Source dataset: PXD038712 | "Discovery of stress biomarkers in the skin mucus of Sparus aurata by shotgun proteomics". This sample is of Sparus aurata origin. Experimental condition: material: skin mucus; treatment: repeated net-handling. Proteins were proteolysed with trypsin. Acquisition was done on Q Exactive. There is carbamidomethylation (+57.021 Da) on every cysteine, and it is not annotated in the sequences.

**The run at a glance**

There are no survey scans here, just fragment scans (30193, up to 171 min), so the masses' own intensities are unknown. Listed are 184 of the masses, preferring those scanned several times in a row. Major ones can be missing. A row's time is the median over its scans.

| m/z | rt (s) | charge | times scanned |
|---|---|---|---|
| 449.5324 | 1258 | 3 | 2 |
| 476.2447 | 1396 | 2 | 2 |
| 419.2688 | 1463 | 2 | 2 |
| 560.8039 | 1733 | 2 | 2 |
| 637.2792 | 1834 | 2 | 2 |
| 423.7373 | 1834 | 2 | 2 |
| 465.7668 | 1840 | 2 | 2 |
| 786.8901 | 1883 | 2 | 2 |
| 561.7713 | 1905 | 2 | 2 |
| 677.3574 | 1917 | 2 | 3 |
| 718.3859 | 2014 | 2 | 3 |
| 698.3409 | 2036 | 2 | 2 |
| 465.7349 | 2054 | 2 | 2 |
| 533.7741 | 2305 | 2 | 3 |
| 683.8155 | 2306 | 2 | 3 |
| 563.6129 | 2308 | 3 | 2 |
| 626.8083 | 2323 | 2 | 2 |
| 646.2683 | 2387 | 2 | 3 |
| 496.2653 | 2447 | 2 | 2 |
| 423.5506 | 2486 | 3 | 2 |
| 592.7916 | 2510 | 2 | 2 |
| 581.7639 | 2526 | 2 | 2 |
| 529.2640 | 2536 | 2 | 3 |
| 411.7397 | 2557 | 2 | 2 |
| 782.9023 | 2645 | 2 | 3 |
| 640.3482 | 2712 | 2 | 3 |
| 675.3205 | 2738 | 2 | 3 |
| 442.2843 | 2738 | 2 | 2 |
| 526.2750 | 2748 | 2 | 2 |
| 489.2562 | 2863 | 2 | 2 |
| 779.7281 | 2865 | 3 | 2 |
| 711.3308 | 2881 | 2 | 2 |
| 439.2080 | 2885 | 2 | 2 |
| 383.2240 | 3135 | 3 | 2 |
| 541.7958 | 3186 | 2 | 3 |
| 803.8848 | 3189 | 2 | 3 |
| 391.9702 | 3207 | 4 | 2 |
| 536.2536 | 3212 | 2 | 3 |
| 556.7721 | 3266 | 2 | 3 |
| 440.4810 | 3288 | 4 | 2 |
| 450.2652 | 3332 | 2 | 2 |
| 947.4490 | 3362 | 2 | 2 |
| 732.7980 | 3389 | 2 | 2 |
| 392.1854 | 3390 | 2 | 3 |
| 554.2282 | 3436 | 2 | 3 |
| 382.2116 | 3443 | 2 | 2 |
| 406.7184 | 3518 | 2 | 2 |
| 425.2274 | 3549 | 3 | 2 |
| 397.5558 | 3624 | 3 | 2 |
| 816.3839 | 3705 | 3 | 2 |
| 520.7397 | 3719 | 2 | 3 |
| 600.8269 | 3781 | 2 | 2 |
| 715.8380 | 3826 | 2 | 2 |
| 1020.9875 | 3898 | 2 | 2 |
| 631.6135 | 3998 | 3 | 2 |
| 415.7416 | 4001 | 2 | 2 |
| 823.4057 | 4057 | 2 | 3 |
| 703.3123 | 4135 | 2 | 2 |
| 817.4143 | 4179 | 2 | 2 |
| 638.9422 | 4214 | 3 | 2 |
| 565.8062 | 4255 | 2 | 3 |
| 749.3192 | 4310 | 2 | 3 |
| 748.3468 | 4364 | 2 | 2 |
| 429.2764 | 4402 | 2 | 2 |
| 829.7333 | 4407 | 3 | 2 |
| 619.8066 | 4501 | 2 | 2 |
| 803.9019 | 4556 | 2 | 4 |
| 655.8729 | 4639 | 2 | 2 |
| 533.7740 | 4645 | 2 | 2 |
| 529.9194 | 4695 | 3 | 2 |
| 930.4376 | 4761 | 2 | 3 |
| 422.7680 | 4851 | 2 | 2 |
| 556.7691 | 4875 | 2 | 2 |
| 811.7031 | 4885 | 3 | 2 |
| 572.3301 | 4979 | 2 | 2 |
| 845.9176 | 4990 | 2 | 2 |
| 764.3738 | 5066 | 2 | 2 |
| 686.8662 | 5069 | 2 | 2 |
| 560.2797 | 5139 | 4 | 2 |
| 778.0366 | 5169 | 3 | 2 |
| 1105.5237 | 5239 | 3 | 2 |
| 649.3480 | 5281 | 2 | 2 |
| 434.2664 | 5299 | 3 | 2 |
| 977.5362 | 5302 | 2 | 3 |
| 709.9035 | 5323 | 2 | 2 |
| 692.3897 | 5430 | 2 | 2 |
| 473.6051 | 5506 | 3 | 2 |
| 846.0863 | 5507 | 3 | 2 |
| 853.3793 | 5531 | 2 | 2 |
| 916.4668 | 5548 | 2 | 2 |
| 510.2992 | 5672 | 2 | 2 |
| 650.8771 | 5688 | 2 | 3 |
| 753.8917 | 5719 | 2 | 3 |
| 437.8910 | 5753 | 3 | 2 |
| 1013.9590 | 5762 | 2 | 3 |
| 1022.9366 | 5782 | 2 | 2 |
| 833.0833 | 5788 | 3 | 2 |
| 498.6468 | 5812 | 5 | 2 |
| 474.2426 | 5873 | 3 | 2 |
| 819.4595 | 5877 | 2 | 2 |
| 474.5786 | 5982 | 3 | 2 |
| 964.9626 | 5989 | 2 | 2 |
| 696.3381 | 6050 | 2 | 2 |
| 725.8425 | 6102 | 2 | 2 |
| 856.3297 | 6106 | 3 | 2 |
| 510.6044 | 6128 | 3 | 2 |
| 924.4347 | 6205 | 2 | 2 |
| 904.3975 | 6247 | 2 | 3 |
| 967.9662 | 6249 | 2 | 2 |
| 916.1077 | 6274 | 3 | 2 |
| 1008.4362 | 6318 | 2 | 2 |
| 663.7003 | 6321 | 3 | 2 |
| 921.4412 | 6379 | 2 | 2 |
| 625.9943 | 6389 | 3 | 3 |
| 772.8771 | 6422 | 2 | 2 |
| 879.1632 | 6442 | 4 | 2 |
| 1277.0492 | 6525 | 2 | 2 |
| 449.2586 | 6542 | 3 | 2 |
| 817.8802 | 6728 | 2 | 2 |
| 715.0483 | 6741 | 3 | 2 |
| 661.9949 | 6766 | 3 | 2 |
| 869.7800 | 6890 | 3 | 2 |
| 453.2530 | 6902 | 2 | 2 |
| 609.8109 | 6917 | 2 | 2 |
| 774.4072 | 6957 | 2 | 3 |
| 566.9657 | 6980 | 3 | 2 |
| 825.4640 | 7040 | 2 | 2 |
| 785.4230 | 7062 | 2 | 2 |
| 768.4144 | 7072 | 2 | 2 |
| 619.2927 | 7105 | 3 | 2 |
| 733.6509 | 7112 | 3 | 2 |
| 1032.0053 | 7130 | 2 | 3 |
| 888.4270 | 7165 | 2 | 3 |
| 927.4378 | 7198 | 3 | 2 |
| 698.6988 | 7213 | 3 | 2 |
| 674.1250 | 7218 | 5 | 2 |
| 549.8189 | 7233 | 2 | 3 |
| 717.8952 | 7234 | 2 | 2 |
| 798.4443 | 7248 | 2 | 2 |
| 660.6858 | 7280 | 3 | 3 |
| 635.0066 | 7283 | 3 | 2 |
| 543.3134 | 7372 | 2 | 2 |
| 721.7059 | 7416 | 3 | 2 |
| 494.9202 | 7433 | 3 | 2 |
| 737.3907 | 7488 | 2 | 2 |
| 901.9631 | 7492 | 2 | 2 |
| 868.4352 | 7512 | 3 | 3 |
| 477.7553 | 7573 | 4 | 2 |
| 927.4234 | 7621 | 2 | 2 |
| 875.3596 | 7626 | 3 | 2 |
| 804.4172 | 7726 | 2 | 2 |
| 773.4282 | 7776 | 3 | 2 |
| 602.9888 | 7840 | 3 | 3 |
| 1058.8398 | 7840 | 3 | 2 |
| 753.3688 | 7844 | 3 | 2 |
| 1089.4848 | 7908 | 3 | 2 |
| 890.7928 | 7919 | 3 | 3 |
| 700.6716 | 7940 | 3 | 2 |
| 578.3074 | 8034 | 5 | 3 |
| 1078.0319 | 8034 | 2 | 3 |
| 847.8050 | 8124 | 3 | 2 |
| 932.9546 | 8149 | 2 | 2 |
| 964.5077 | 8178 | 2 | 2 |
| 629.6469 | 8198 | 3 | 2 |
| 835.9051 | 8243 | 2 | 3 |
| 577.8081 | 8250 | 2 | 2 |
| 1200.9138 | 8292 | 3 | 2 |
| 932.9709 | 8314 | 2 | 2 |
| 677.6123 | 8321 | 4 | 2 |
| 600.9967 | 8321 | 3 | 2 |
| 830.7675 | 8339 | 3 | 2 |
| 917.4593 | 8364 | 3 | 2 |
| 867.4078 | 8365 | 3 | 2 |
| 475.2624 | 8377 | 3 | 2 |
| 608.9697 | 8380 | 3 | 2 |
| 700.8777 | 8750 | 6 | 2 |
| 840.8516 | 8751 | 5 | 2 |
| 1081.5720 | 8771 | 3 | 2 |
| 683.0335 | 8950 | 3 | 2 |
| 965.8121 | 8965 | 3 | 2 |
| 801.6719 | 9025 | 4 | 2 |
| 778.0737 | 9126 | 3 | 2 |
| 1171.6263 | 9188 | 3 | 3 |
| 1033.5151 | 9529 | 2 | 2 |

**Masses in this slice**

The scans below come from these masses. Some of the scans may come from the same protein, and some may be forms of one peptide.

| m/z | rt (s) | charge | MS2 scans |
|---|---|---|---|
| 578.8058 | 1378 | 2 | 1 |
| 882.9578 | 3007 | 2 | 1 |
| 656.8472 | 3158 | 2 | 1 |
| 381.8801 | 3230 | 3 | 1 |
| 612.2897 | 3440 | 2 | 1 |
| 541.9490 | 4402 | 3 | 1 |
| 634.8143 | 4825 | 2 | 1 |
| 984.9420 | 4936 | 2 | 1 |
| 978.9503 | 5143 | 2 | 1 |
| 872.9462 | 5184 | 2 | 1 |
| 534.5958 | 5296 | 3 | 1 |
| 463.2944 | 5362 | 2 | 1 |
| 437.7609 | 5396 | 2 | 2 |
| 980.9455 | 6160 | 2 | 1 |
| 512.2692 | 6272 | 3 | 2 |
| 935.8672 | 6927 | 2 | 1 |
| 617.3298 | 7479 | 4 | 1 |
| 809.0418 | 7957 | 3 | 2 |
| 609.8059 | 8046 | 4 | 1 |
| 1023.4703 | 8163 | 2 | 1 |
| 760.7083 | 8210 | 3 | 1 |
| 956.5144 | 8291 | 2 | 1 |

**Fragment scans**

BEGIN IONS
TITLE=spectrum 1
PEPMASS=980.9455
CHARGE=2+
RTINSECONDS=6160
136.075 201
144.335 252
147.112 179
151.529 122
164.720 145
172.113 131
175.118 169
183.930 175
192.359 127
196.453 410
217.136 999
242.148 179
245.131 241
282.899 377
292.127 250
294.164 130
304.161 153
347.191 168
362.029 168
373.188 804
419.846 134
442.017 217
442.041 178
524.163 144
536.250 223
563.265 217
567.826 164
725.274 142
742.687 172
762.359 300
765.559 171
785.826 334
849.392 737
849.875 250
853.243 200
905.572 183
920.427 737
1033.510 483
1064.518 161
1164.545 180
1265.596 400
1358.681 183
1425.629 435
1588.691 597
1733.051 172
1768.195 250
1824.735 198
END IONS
Putative peptide: MIQYCTMLASAQSEAEK
Confidence: secure
Annotated peaks:
a2+: 217.136
b3+: 373.188
y8+: 849.392
y9+: 920.427
y14+: 1588.691
y10+: 1033.510
y13+: 1425.629
y12+: 1265.596
y7+: 762.359
y15-H2O++: 849.875
internal QY: 292.127
b2+: 245.131
b4+: 536.250
y5+: 563.265
Imm-Y: 136.075
y11+: 1164.545
y1+: 147.112
internal IQ: 242.148
y3+: 347.191

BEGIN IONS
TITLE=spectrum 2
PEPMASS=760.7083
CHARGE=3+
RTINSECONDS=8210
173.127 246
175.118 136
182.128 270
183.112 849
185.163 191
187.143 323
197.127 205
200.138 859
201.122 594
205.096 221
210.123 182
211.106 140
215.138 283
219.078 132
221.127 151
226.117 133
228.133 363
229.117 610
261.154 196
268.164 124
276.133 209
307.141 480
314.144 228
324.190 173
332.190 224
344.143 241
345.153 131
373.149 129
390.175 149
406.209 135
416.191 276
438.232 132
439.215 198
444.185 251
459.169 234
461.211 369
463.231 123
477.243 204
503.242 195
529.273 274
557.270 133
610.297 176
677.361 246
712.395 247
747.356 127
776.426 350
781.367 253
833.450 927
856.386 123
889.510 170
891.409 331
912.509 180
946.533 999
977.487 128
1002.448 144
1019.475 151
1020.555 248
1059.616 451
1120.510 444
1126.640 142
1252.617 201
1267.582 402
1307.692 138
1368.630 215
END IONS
Putative peptide: QVLDLDDLTFTQGSHFMANK
Confidence: probable
Annotated peaks:
a2+: 200.138
y10+: 1120.510
y11+: 1267.582
b2+: 228.133
y8+: 891.409
b7-H2O+: 781.367
internal DLD: 344.143
internal DLDD: 459.169
y3+: 332.190
y12+: 1368.630
b4-NH3+: 439.215
y2+: 261.154
b2-H2O+: 210.123
y5+: 610.297
b3-NH3+: 324.190
y9+: 1019.475
y9-NH3+: 1002.448
b2-NH3+: 211.106
b4-H2O+: 438.232
y6+: 747.356
y15++: 856.386
y4+: 463.231

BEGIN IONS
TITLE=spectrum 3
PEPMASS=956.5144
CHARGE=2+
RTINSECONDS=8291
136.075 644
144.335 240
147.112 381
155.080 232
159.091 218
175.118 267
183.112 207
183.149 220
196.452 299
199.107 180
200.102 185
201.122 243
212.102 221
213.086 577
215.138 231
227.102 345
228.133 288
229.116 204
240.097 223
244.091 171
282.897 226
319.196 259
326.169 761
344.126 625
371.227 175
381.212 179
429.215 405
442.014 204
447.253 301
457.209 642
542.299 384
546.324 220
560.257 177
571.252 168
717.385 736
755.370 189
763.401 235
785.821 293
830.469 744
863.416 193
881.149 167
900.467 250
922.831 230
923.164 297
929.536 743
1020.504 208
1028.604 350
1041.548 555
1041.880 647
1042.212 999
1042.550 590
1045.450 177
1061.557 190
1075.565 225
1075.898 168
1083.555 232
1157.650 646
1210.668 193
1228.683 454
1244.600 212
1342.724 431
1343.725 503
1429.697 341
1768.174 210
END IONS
Putative peptide: LPDMLNAEVVLGNVQTAK
Confidence: secure
Annotated peaks:
b3+: 326.169
y8+: 830.469
y9+: 929.536
y7+: 717.385
y11+: 1157.650
b4+: 457.209
internal PDM: 344.126
y13+ iso1: 1343.725
y12+: 1228.683
y13+: 1342.724
a4+: 429.215
y1+: 147.112
y10+: 1028.604
y4+: 447.253
y3+: 319.196
y2-NH3+: 201.122
a2+: 183.149
y5+: 546.324
y12-H2O+: 1210.668
b7+: 755.370
internal PDMLN: 571.252

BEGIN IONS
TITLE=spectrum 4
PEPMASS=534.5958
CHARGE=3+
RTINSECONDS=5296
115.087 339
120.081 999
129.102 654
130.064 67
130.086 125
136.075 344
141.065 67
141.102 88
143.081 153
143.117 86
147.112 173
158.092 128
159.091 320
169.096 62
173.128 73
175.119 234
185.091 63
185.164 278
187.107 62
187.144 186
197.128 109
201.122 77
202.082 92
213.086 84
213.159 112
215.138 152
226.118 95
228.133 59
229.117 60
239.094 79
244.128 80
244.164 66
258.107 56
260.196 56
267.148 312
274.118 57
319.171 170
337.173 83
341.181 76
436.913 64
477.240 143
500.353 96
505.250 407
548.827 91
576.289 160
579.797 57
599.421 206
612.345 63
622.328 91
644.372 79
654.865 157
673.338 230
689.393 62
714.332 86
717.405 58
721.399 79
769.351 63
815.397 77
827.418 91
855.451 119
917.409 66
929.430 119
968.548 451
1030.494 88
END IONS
Putative peptide: AADWKLDEPAWSGR
Confidence: secure
Annotated peaks:
y4+: 505.250
a2+: 115.087
Imm-W: 159.091
y1+: 175.119
y6+: 673.338
y3+: 319.171
y5+: 576.289
b2+: 143.081
y1-NH3+: 158.092
b8+: 929.430
y9+: 1030.494
b13++: 714.332
y6++: 337.173
y8+: 917.409
y10++: 579.797
b3+: 258.107

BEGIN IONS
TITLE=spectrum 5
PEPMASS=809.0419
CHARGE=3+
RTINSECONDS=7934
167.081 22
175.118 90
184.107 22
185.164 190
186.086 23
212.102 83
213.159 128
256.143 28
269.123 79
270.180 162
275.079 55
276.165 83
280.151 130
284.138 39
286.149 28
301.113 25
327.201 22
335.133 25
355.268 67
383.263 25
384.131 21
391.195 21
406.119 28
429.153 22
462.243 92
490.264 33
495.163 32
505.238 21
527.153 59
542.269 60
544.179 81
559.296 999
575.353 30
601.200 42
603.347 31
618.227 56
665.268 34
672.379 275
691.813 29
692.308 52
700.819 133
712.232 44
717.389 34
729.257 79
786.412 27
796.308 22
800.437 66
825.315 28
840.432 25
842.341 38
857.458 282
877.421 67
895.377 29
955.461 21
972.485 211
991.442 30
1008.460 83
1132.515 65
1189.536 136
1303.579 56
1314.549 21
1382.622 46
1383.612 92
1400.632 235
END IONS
Putative peptide: unassigned

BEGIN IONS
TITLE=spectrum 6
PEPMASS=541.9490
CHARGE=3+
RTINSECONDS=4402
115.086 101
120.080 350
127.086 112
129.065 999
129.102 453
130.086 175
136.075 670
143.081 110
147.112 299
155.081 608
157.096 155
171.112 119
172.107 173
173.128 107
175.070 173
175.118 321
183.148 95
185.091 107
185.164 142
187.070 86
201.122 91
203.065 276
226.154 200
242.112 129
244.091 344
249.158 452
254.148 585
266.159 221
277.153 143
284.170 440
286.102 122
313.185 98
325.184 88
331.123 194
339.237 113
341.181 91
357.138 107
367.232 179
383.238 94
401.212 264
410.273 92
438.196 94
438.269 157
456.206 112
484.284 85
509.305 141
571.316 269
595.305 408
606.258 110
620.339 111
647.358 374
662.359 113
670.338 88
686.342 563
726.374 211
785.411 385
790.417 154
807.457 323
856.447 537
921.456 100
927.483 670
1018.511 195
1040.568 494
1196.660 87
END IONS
Putative peptide: GADSPGVLAAVDSTVHK
Confidence: secure
Annotated peaks:
b2+: 129.065
y9+: 927.483
internal PGV: 254.148
y6+: 686.342
y8+: 856.447
y10+: 1040.568
y1-H2O+: 129.102
y2+: 284.170
y7+: 785.411
y13++: 647.358
b3+: 244.091
y1+: 147.112
y5+: 571.316
y2-H2O+: 266.159
b4+: 331.123
internal PGVL: 367.232
y1-NH3+: 130.086
internal PGVLA: 438.269
y5-H2O++: 277.153
internal PGVLAA: 509.305
internal SPG: 242.112
internal DSPG: 357.138
y3+: 383.238
internal SPGV: 341.181
y12+: 1196.660
y4+: 484.284

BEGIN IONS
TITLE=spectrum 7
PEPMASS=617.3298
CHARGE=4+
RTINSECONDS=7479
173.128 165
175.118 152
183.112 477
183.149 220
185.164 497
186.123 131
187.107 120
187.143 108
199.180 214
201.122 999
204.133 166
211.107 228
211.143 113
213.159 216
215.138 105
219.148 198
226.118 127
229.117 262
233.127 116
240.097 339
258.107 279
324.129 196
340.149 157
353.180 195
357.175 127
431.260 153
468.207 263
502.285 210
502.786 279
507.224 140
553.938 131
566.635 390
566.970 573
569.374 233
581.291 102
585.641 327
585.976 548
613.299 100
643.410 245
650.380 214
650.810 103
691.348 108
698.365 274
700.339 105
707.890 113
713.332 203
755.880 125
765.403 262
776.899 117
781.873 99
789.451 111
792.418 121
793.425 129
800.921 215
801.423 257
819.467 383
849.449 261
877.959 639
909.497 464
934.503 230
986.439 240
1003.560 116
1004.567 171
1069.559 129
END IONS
Putative peptide: EVEQLLGPADDTRYHVLVNLGK
Confidence: secure
Annotated peaks:
a2+: 201.122
y16++: 877.959
y15+++ iso1: 566.970
y16+++ iso1: 585.976
y15+++: 566.635
y16+++: 585.641
b4-H2O+: 468.207
b2+: 229.117
y13++: 765.403
y15++: 849.449
y14++ iso1: 801.423
y6+: 643.410
y17++: 934.503
b2-H2O+: 211.107
y14++: 800.921
y11++: 650.380
y2+: 204.133
b3-H2O+: 340.149
y4+: 431.260
y2-H2O+: 186.123
internal GPA: 226.118
internal VEQ: 357.175
y2-NH3+: 187.107
y12++: 707.890
b5-H2O+: 581.291

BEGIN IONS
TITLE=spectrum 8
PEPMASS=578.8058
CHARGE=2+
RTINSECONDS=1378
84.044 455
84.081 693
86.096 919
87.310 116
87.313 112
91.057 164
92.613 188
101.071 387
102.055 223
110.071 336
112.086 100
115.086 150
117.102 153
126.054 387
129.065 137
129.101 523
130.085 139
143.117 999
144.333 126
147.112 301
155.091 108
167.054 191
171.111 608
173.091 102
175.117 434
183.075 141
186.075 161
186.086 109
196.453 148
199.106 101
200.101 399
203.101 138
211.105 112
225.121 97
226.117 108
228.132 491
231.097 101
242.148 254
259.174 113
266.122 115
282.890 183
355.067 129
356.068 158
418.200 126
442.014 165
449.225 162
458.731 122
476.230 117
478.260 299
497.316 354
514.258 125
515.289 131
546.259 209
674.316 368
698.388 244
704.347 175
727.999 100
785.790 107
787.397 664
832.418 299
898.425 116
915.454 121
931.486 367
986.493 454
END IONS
Putative peptide: AVAQLQQENR
Confidence: secure
Annotated peaks:
a2+: 143.117
Imm-L/I: 86.096
y6+: 787.397
b2+: 171.111
Imm-E-H2O: 84.044
y8+: 986.493
y1+: 175.117
Imm-Q: 101.071
y5+: 674.316
b3+: 242.148
Imm-E: 102.055
y4+: 546.259
y7-H2O++: 449.225
y3+: 418.200
y7+: 915.454
y7-NH3+: 898.425
Imm-R-NH3: 112.086

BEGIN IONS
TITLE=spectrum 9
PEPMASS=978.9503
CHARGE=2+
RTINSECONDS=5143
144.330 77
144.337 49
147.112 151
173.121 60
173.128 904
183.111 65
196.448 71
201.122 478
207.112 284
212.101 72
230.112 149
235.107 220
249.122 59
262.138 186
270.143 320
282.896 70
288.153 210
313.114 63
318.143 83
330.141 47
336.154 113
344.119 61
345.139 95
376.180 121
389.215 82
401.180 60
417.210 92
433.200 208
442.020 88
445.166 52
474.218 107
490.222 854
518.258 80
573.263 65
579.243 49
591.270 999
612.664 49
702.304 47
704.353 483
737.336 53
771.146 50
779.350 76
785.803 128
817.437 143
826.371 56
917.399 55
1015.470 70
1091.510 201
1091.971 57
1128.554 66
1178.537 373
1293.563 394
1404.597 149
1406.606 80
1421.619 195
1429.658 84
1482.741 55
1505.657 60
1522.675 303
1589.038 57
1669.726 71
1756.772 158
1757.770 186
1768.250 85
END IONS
Putative peptide: TVSFTQDSNCLLTGGNDK
Confidence: secure
Annotated peaks:
y6+: 591.270
a2+: 173.128
y5+: 490.222
y7+: 704.353
b2+: 201.122
y12+: 1293.563
y11+: 1178.537
b3-H2O+: 270.143
y14+: 1522.675
internal SF-CO: 207.112
internal SF: 235.107
b3+: 288.153
y4+: 433.200
y10+: 1091.510
y13+: 1421.619
y16+ iso1: 1757.770
y2+: 262.138
y16+: 1756.772
y1+: 147.112
internal TQ: 230.112
y13-NH3+: 1404.597
y8+: 817.437
y3+: 376.180
internal SFT: 336.154
internal TQD: 345.139
b4-H2O+: 417.210
internal SFT-H2O: 318.143
b5-H2O+: 518.258
b7+: 779.350
internal TQ-H2O: 212.101
y15+: 1669.726
b2-H2O+: 183.111
y6-H2O+: 573.263
internal GGND: 344.119
y14-NH3+: 1505.657
internal FT: 249.122
y15-H2O++: 826.371
internal QDSN: 445.166
y13-H2O++: 702.304
internal TGGN: 330.141

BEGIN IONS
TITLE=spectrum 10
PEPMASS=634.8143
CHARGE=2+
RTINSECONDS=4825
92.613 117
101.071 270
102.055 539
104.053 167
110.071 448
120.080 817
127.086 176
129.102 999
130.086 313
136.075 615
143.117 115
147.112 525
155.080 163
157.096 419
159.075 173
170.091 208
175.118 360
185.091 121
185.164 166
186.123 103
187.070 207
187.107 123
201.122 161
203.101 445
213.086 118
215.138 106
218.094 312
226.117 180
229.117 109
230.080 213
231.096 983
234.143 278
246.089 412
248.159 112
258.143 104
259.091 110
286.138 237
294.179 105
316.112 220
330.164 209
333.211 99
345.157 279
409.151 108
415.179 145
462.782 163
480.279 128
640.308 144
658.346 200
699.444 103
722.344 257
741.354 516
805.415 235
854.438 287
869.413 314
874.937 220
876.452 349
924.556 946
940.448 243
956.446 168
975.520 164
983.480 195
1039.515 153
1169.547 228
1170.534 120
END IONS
Putative peptide: VGEEITCFVSK
Confidence: secure
Annotated peaks:
a2+: 129.102
Imm-F: 120.080
Imm-E: 102.055
y1+: 147.112
y6+: 741.354
b2+: 157.096
y1-NH3+: 130.086
y7+: 854.438
y2+: 234.143
b3+: 286.138
y10+: 1169.547
internal GEE: 316.112
y8+: 983.480
b4+: 415.179
y5+: 640.308
y4+: 480.279
internal TCF: 409.151
a3+: 258.143
y3+: 333.211

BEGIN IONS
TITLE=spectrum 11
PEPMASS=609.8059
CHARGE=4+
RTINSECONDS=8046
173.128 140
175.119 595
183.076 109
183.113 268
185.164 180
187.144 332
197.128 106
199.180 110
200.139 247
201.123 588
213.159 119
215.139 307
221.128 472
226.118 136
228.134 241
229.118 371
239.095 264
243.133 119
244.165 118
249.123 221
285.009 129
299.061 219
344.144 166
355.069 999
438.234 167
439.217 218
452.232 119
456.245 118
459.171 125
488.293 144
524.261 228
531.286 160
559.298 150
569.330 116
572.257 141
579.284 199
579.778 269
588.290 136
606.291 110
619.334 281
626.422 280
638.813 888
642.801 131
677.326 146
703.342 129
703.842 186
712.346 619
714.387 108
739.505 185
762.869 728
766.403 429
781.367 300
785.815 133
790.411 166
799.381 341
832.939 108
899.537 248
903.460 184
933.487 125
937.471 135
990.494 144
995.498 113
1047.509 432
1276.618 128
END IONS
Relative to scan 2, this peptide measures about 156.09 Da heavier. Shared peaks include scan 2's b2+. Moved by the same mass: scan 2's y3+ to 488.293 (y4+ here), y4+ to 619.334 (y5+ here), y5+ to 766.403 (y6+ here), y6+ to 903.460 (y7+ here), y8+ to 1047.509 (y9+ here).
Putative peptide: QVLDLDDLTFTQGSHFMANKR
Confidence: secure
Annotated peaks:
y11++: 638.813
y13++: 762.869
y12++: 712.346
y1+: 175.119
internal LD-CO: 201.123
internal TF-CO: 221.128
y9+: 1047.509
y6+: 766.403
internal LD: 229.118
b7+: 799.381
internal LT-CO: 187.144
internal LT: 215.139
b7-H2O+: 781.367
y5+: 619.334
y10-NH3++: 579.778
a2+: 200.139
b2+: 228.134
y9++: 524.261
internal TF: 249.123
b4-NH3+: 439.217
y10-H2O++: 579.284
y12-H2O++ iso1: 703.842
y7+: 903.460
internal VL-CO: 185.164
b4-H2O+: 438.234
internal DLD: 344.144
y4+: 488.293
y8+: 990.494
y10++: 588.290
y12-H2O++: 703.342
y11+: 1276.618
internal DLDD: 459.171
y7++: 452.232
internal VL: 213.159
b4+: 456.245
b5+: 569.330
b9-H2O+: 995.498
internal LT-H2O: 197.128

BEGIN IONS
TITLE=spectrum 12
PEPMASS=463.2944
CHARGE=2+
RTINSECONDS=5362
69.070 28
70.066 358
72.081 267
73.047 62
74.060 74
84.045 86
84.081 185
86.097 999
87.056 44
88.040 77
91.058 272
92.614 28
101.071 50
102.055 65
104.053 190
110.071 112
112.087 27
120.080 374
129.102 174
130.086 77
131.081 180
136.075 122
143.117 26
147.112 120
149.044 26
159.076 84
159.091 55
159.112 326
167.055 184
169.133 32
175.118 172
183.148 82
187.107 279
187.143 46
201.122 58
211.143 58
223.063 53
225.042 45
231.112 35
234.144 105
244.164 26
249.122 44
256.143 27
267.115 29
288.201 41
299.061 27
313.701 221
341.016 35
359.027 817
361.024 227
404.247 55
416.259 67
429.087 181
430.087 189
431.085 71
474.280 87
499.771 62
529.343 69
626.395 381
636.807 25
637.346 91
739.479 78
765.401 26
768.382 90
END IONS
Putative peptide: SVLPLLQR
Confidence: secure
Annotated peaks:
Imm-L/I: 86.097
y5+: 626.395
Imm-P: 70.066
a2+: 159.112
b2+: 187.107
Imm-V: 72.081
y5++: 313.701
y1+: 175.118
Imm-Q-NH3: 84.045
y6+: 739.479
y4+: 529.343
y3+: 416.259
Imm-Q: 101.071
Imm-R-NH3: 112.087

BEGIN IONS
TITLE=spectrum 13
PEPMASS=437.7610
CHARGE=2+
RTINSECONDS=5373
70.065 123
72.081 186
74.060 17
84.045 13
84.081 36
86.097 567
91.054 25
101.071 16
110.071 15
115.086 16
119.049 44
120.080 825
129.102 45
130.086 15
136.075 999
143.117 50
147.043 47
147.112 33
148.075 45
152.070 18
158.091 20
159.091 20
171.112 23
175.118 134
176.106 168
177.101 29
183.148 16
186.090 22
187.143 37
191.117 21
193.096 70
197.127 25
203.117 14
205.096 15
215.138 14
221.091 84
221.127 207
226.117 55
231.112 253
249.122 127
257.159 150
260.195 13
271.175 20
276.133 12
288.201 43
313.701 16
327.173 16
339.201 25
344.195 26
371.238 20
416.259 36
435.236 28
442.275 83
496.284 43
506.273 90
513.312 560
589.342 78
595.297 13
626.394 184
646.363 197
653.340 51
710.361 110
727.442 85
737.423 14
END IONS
Putative peptide: FTLPQLR
Confidence: secure
Annotated peaks:
Imm-F: 120.080
Imm-L/I: 86.097
y4+: 513.312
b2-H2O+: 231.112
a2+: 221.127
y5+: 626.394
y4++: 257.159
y1+: 175.118
b2+: 249.122
Imm-P: 70.065
y6+: 727.442
internal PQ: 226.117
y4-NH3+: 496.284
y2+: 288.201
internal TL-CO: 187.143
y3+: 416.259
b3-H2O+: 344.195
internal TL-H2O: 197.127
internal LPQ: 339.201
y1-NH3+: 158.091
y2-NH3+: 271.175
Imm-T: 74.060
Imm-Q: 101.071
y5++: 313.701
internal TL: 215.138
Imm-Q-NH3: 84.045

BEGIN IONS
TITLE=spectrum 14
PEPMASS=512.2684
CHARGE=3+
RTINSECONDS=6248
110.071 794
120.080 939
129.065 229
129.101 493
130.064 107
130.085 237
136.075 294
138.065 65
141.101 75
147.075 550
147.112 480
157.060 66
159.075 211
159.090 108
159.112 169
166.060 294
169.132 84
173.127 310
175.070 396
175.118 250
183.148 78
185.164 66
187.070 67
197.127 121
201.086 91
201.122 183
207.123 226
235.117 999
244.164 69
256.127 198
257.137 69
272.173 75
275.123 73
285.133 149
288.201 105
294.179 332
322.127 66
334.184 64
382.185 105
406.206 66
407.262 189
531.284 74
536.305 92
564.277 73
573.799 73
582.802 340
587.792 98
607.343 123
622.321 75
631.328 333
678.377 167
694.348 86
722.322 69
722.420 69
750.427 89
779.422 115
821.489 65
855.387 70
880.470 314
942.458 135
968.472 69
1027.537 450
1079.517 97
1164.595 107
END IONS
Putative peptide: SSVPHFTTAAELFK
Confidence: secure
Annotated peaks:
internal PH: 235.117
Imm-F: 120.080
Imm-H: 110.071
a2+: 147.075
y1-H2O+: 129.101
y1+: 147.112
y9+: 1027.537
b2+: 175.070
y10++: 582.802
y11++: 631.328
y2+: 294.179
y8+: 880.470
y1-NH3+: 130.085
internal PH-CO: 207.123
b3-H2O+: 256.127
y3+: 407.262
y6+: 678.377
internal HF: 285.133
y5+: 607.343
internal VP: 197.127
y7+: 779.422
y10+: 1164.595
internal PHF: 382.185
y4+: 536.305
internal AE: 201.086
internal VP-CO: 169.132
y11-H2O++: 622.321
y10-H2O++: 573.799
internal HF-CO: 257.137
b2-H2O+: 157.060
internal VPH: 334.184

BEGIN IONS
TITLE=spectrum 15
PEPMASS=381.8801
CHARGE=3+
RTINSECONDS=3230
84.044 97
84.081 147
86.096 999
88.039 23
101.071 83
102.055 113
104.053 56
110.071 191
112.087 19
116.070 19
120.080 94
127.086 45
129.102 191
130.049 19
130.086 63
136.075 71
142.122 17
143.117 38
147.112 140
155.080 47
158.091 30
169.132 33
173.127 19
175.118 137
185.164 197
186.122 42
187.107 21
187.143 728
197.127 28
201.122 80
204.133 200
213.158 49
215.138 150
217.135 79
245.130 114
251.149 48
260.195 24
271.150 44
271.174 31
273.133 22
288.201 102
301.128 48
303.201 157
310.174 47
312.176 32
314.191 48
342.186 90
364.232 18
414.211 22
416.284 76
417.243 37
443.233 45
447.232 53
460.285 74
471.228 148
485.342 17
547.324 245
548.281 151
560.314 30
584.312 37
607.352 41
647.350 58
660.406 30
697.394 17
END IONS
Putative peptide: RGGAELLHYK
Confidence: secure
Annotated peaks:
Imm-L/I: 86.096
Imm-H: 110.071
y1-H2O+: 129.102
b5+: 471.228
Imm-K-NH3: 84.081
y1+: 147.112
Imm-E: 102.055
Imm-E-H2O: 84.044
b4+: 342.186
Imm-Y: 136.075
y1-NH3+: 130.086
y3+: 447.232
a4+: 314.191
y2+: 310.174
a5+: 443.233
b3+: 271.150
b6+: 584.312
y4+: 560.314
internal LHY: 414.211
Imm-R-NH3: 112.087
internal LLH: 364.232
b7+: 697.394

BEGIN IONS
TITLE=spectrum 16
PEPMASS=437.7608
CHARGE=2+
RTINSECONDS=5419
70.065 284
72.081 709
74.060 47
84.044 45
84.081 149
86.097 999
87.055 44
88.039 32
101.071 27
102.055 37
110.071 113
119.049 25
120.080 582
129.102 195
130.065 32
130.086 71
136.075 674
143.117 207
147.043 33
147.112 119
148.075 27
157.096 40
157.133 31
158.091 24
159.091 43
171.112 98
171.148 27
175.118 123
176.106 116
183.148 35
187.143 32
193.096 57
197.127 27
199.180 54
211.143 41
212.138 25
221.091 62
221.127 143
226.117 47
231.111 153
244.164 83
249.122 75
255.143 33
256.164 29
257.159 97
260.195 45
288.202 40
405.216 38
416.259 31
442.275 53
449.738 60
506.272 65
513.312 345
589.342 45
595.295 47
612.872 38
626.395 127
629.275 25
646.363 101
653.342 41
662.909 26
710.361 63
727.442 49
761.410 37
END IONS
Same precursor as scan 13. Recurring here: that scan's b2+, y1+, y2+, y3+, y4+, y4++, y5+ and y6+.
Putative peptide: FTLPQLR
Confidence: secure
Annotated peaks:
Imm-L/I: 86.097
Imm-F: 120.080
y4+: 513.312
Imm-P: 70.065
b2-H2O+: 231.111
a2+: 221.127
y5+: 626.395
y1+: 175.118
y4++: 257.159
b2+: 249.122
y6+: 727.442
internal PQ: 226.117
Imm-T: 74.060
Imm-Q-NH3: 84.044
internal LP: 211.143
y2+: 288.202
internal LP-CO: 183.148
y3+: 416.259
Imm-Q: 101.071
y1-NH3+: 158.091

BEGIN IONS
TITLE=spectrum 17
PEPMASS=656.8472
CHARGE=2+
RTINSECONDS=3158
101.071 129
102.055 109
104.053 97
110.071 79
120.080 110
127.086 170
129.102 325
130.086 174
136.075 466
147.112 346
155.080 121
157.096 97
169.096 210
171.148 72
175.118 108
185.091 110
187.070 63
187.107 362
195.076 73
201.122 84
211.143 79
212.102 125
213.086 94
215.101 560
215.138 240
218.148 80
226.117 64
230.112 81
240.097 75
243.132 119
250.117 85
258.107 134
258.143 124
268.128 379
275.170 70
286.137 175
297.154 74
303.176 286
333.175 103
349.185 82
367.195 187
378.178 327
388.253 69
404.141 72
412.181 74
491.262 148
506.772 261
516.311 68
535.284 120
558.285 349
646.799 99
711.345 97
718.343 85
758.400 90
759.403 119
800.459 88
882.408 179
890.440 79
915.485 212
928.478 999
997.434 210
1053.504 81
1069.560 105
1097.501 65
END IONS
Putative peptide: SPTVPLNVSDQR
Confidence: probable
Annotated peaks:
y8+: 928.478
b3-H2O+: 268.128
y2+: 303.176
b4-H2O+: 367.195
b3+: 286.137
Imm-Q: 101.071
a3+: 258.143
b2+: 185.091
y1+: 175.118
a2+: 157.096
y6+: 718.343
Probably mixed in: LEGPDGNIQLQK, charge 2, m/z 656.35; its peaks: y1+ 147.112, b2+ 243.132, y2+ 275.170, y3+ 388.253, y4+ 516.311, y7+ 800.459, y8+ 915.485, y10+ 1069.560

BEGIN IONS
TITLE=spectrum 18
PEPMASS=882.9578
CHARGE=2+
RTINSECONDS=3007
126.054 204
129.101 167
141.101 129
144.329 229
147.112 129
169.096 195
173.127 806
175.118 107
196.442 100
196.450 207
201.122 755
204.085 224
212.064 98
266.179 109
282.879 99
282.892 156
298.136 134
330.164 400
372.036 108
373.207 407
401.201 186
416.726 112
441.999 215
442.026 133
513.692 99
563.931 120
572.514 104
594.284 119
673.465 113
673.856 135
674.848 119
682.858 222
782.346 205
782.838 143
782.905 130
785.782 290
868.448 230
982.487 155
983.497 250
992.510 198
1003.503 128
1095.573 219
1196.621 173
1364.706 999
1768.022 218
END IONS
Putative peptide: TVEAPATINSASLHPEK
Confidence: secure
Annotated peaks:
y13+: 1364.706
a2+: 173.127
b2+: 201.122
y3+: 373.207
b3+: 330.164
y8+: 868.448
y13++: 682.858
y10+: 1095.573
internal AP: 169.096
b4+: 401.201
y11+: 1196.621
y1-H2O+: 129.101
y9+: 982.487
y13-H2O++: 673.856
internal EAP: 298.136
y1+: 147.112
internal AP-CO: 141.101

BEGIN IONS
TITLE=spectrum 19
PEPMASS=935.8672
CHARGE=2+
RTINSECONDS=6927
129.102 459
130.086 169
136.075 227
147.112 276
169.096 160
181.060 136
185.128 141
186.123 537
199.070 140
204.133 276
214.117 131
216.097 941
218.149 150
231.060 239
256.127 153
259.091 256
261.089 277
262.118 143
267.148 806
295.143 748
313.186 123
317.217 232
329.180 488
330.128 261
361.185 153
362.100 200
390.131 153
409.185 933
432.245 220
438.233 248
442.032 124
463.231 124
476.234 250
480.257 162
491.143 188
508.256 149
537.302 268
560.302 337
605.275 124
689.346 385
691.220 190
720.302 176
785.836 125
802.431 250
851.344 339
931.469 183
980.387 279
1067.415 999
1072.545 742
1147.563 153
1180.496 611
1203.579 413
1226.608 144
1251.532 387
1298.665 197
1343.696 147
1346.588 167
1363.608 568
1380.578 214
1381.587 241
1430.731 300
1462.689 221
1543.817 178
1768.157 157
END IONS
Putative peptide: DDMEEALSEMDEEEAK
Confidence: secure
Annotated peaks:
y9+: 1067.415
y10+: 1180.496
y3-H2O+: 329.180
y1-H2O+: 129.102
y11+: 1251.532
y7+: 851.344
y8+: 980.387
y1+: 147.112
internal EEA: 330.128
y4+: 476.234
y12+ iso1: 1381.587
b2+: 231.060
y12+: 1380.578
b3+: 362.100
b6+: 691.220
b4+: 491.143
y6+: 720.302
y1-NH3+: 130.086
internal MEE: 390.131
y2+: 218.149
y5+: 605.275
Probably mixed in: FFNVCGSQELEQDLGK, charge 2, m/z 935.93; its peaks: y2+ 204.133, b2+ 295.143, y3+ 317.217, b3+ 409.185, y4+ 432.245, b4+ 508.256, y5+ 560.302, y6+ 689.346, y7+ 802.431, y8+ 931.469, y11+ 1203.579, y12+ 1363.608

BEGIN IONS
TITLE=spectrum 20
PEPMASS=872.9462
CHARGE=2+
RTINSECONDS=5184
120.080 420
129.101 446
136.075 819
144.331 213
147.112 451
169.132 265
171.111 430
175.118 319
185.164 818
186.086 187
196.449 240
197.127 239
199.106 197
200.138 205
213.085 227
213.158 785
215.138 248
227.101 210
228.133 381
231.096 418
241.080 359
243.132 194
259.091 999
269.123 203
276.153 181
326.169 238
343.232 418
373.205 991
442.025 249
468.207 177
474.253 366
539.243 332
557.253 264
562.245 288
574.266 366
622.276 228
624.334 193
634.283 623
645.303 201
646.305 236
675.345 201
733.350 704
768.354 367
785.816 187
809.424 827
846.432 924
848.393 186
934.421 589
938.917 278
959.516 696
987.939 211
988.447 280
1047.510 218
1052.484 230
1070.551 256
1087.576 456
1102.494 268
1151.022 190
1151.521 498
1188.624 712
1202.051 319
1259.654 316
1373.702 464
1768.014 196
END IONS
Putative peptide: EEINATQIIVCTPEK
Confidence: secure
Annotated peaks:
b2+: 259.091
y3+: 373.205
y7+: 846.432
internal IV-CO: 185.164
internal IV: 213.158
y10+: 1188.624
y6+: 733.350
y8+: 959.516
y5+: 634.283
y12+: 1373.702
y9+: 1087.576
y1+: 147.112
y1-H2O+: 129.101
internal TP-CO: 171.111
a2+: 231.096
internal IN: 228.133
y4+: 474.253
b2-H2O+: 241.080
b5-H2O+: 539.243
y11+: 1259.654
b5+: 557.253
y9-NH3+: 1070.551
internal EI-CO: 215.138
internal PE: 227.101
internal IN-CO: 200.138
internal TP: 199.106
internal EI: 243.132
internal NA: 186.086
y2+: 276.153
b4-H2O+: 468.207

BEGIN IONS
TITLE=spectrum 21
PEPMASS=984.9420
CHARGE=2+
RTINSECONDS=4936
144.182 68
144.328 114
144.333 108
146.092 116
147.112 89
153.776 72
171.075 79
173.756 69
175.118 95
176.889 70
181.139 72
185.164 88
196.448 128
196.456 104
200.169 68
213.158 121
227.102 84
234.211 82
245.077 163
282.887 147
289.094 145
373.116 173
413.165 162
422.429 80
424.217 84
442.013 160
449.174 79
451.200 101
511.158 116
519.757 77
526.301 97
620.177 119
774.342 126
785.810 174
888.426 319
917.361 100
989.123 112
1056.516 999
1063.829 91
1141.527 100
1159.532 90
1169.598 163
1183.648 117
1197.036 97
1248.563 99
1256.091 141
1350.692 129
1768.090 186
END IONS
Putative peptide: QCTCSYIPAPEADITDK
Confidence: probable
Annotated peaks:
y10+: 1056.516
y8+: 888.426
b3-NH3+: 373.116
y11+: 1169.598
internal PEAD: 413.165
b2+: 289.094
y7-NH3+: 774.342
b5-NH3+: 620.177
y1+: 147.112
y10-H2O++: 519.757

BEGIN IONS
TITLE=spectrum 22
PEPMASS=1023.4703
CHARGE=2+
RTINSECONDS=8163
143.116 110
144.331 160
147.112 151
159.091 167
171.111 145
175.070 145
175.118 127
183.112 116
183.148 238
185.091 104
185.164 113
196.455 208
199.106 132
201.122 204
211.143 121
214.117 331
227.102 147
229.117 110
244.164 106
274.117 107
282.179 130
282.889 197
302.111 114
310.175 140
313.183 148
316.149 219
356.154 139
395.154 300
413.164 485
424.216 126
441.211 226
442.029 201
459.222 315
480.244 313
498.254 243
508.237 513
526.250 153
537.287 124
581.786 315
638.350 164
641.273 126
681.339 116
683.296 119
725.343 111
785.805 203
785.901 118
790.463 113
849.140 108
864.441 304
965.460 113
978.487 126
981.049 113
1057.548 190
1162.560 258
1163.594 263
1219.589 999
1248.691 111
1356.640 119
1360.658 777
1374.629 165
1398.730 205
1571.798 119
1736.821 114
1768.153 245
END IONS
Putative peptide: (pyro)-QVDSIDWPSGNPETINYK
Confidence: probable
Annotated peaks:
y11+: 1219.589
b5-H2O+: 508.237
b4+: 413.164
y7+: 864.441
b4-H2O+: 395.154
a5+: 498.254
internal DSI: 316.149
Imm-W: 159.091
y5+: 638.350
b5+: 526.250
y1+: 147.112
y2+: 310.175
internal PSGN: 356.154
y3+: 424.216
b6+: 641.273
y8+: 978.487
a2+: 183.112

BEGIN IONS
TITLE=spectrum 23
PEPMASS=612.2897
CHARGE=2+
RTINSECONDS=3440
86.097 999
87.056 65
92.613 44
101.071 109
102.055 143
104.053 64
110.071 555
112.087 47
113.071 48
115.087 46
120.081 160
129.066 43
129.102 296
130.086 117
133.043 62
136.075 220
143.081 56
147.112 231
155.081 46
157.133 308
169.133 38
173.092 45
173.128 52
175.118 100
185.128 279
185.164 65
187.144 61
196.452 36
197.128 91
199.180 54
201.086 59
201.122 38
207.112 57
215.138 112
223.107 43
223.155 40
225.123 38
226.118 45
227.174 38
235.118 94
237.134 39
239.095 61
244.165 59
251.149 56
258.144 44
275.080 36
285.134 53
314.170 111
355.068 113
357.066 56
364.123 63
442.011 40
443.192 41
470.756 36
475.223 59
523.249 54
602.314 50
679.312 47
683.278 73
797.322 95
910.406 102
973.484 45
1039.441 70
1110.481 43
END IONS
Putative peptide: LAELNCNFDK
Confidence: secure
Annotated peaks:
Imm-L/I: 86.097
a2+: 157.133
y1-H2O+: 129.102
b2+: 185.128
y1+: 147.112
Imm-F: 120.081
Imm-E: 102.055
y1-NH3+: 130.086
b3+: 314.170
y7+: 910.406
y6+: 797.322
y5+: 683.278
y8+: 1039.441
Imm-N: 87.056
Imm-C(cam): 133.043
internal AE: 201.086
y4+: 523.249
internal AE-CO: 173.092
y9+: 1110.481
internal NC: 275.080

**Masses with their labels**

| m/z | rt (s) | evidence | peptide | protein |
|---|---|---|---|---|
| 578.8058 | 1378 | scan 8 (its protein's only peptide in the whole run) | AVAQLQQENR | SMTNL2 (rests on one peptide) |
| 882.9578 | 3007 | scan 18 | TVEAPATINSASLHPEK | STRAP |
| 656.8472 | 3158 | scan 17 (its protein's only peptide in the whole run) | SPTVPLNVSDQR | SLC12A2 (rests on one peptide) |
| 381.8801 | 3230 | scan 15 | RGGAELLHYK | PDIA5 |
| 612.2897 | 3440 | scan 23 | LAELNCNFDK | utrn |
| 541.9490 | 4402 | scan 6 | GADSPGVLAAVDSTVHK | PDIA5 |
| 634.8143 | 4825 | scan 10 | VGEEITCFVSK | PDCD11 |
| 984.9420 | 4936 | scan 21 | QCTCSYIPAPEADITDK | Zgc:123217 (A0A671YES1) |
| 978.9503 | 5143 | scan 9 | TVSFTQDSNCLLTGGNDK | STRAP |
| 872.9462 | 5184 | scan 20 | EEINATQIIVCTPEK | SNRNP200 |
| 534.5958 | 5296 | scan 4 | AADWKLDEPAWSGR | NECAP2 |
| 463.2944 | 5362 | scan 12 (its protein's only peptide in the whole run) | SVLPLLQR | gyg1a (rests on one peptide) |
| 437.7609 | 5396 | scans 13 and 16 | FTLPQLR | PDIA5 |
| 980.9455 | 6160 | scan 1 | MIQYCTMLASAQSEAEK | SNRNP200 |
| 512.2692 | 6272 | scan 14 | SSVPHFTTAAELFK | PDIA5 |
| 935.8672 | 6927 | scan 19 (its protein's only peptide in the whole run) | DDMEEALSEMDEEEAK | calr3b (rests on one peptide) |
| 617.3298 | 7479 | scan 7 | EVEQLLGPADDTRYHVLVNLGK | SNRNP200 |
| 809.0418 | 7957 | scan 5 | unassigned | - |
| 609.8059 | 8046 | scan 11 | QVLDLDDLTFTQGSHFMANKR | SNRNP200 |
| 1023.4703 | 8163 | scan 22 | (pyro)-QVDSIDWPSGNPETINYK | YKT6 |
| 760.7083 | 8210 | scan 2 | QVLDLDDLTFTQGSHFMANK | SNRNP200 |
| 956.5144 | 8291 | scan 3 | LPDMLNAEVVLGNVQTAK | SNRNP200 |

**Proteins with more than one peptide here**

- Scans 1, 2, 3, 7, 11 and 20: 6 peptides of U5 small nuclear ribonucleoprotein 200 kDa helicase (SNRNP200, A0A671XRR3). These scans cover residues 156-177, 327-343, 405-425, 576-590 and 895-912 of its 2136 residues.
- Scans 6, 13, 14, 15 and 16: 4 peptides of Protein disulfide-isomerase A5 (PDIA5, A0A671XHK1). These scans cover residues 138-147, 358-374, 398-404 and 465-478 of its 553 residues.
- Scans 9 and 18: 2 peptides of Serine-threonine kinase receptor-associated protein (STRAP, A0A671V5K3). These scans cover residues 114-131 and 229-245 of its 341 residues.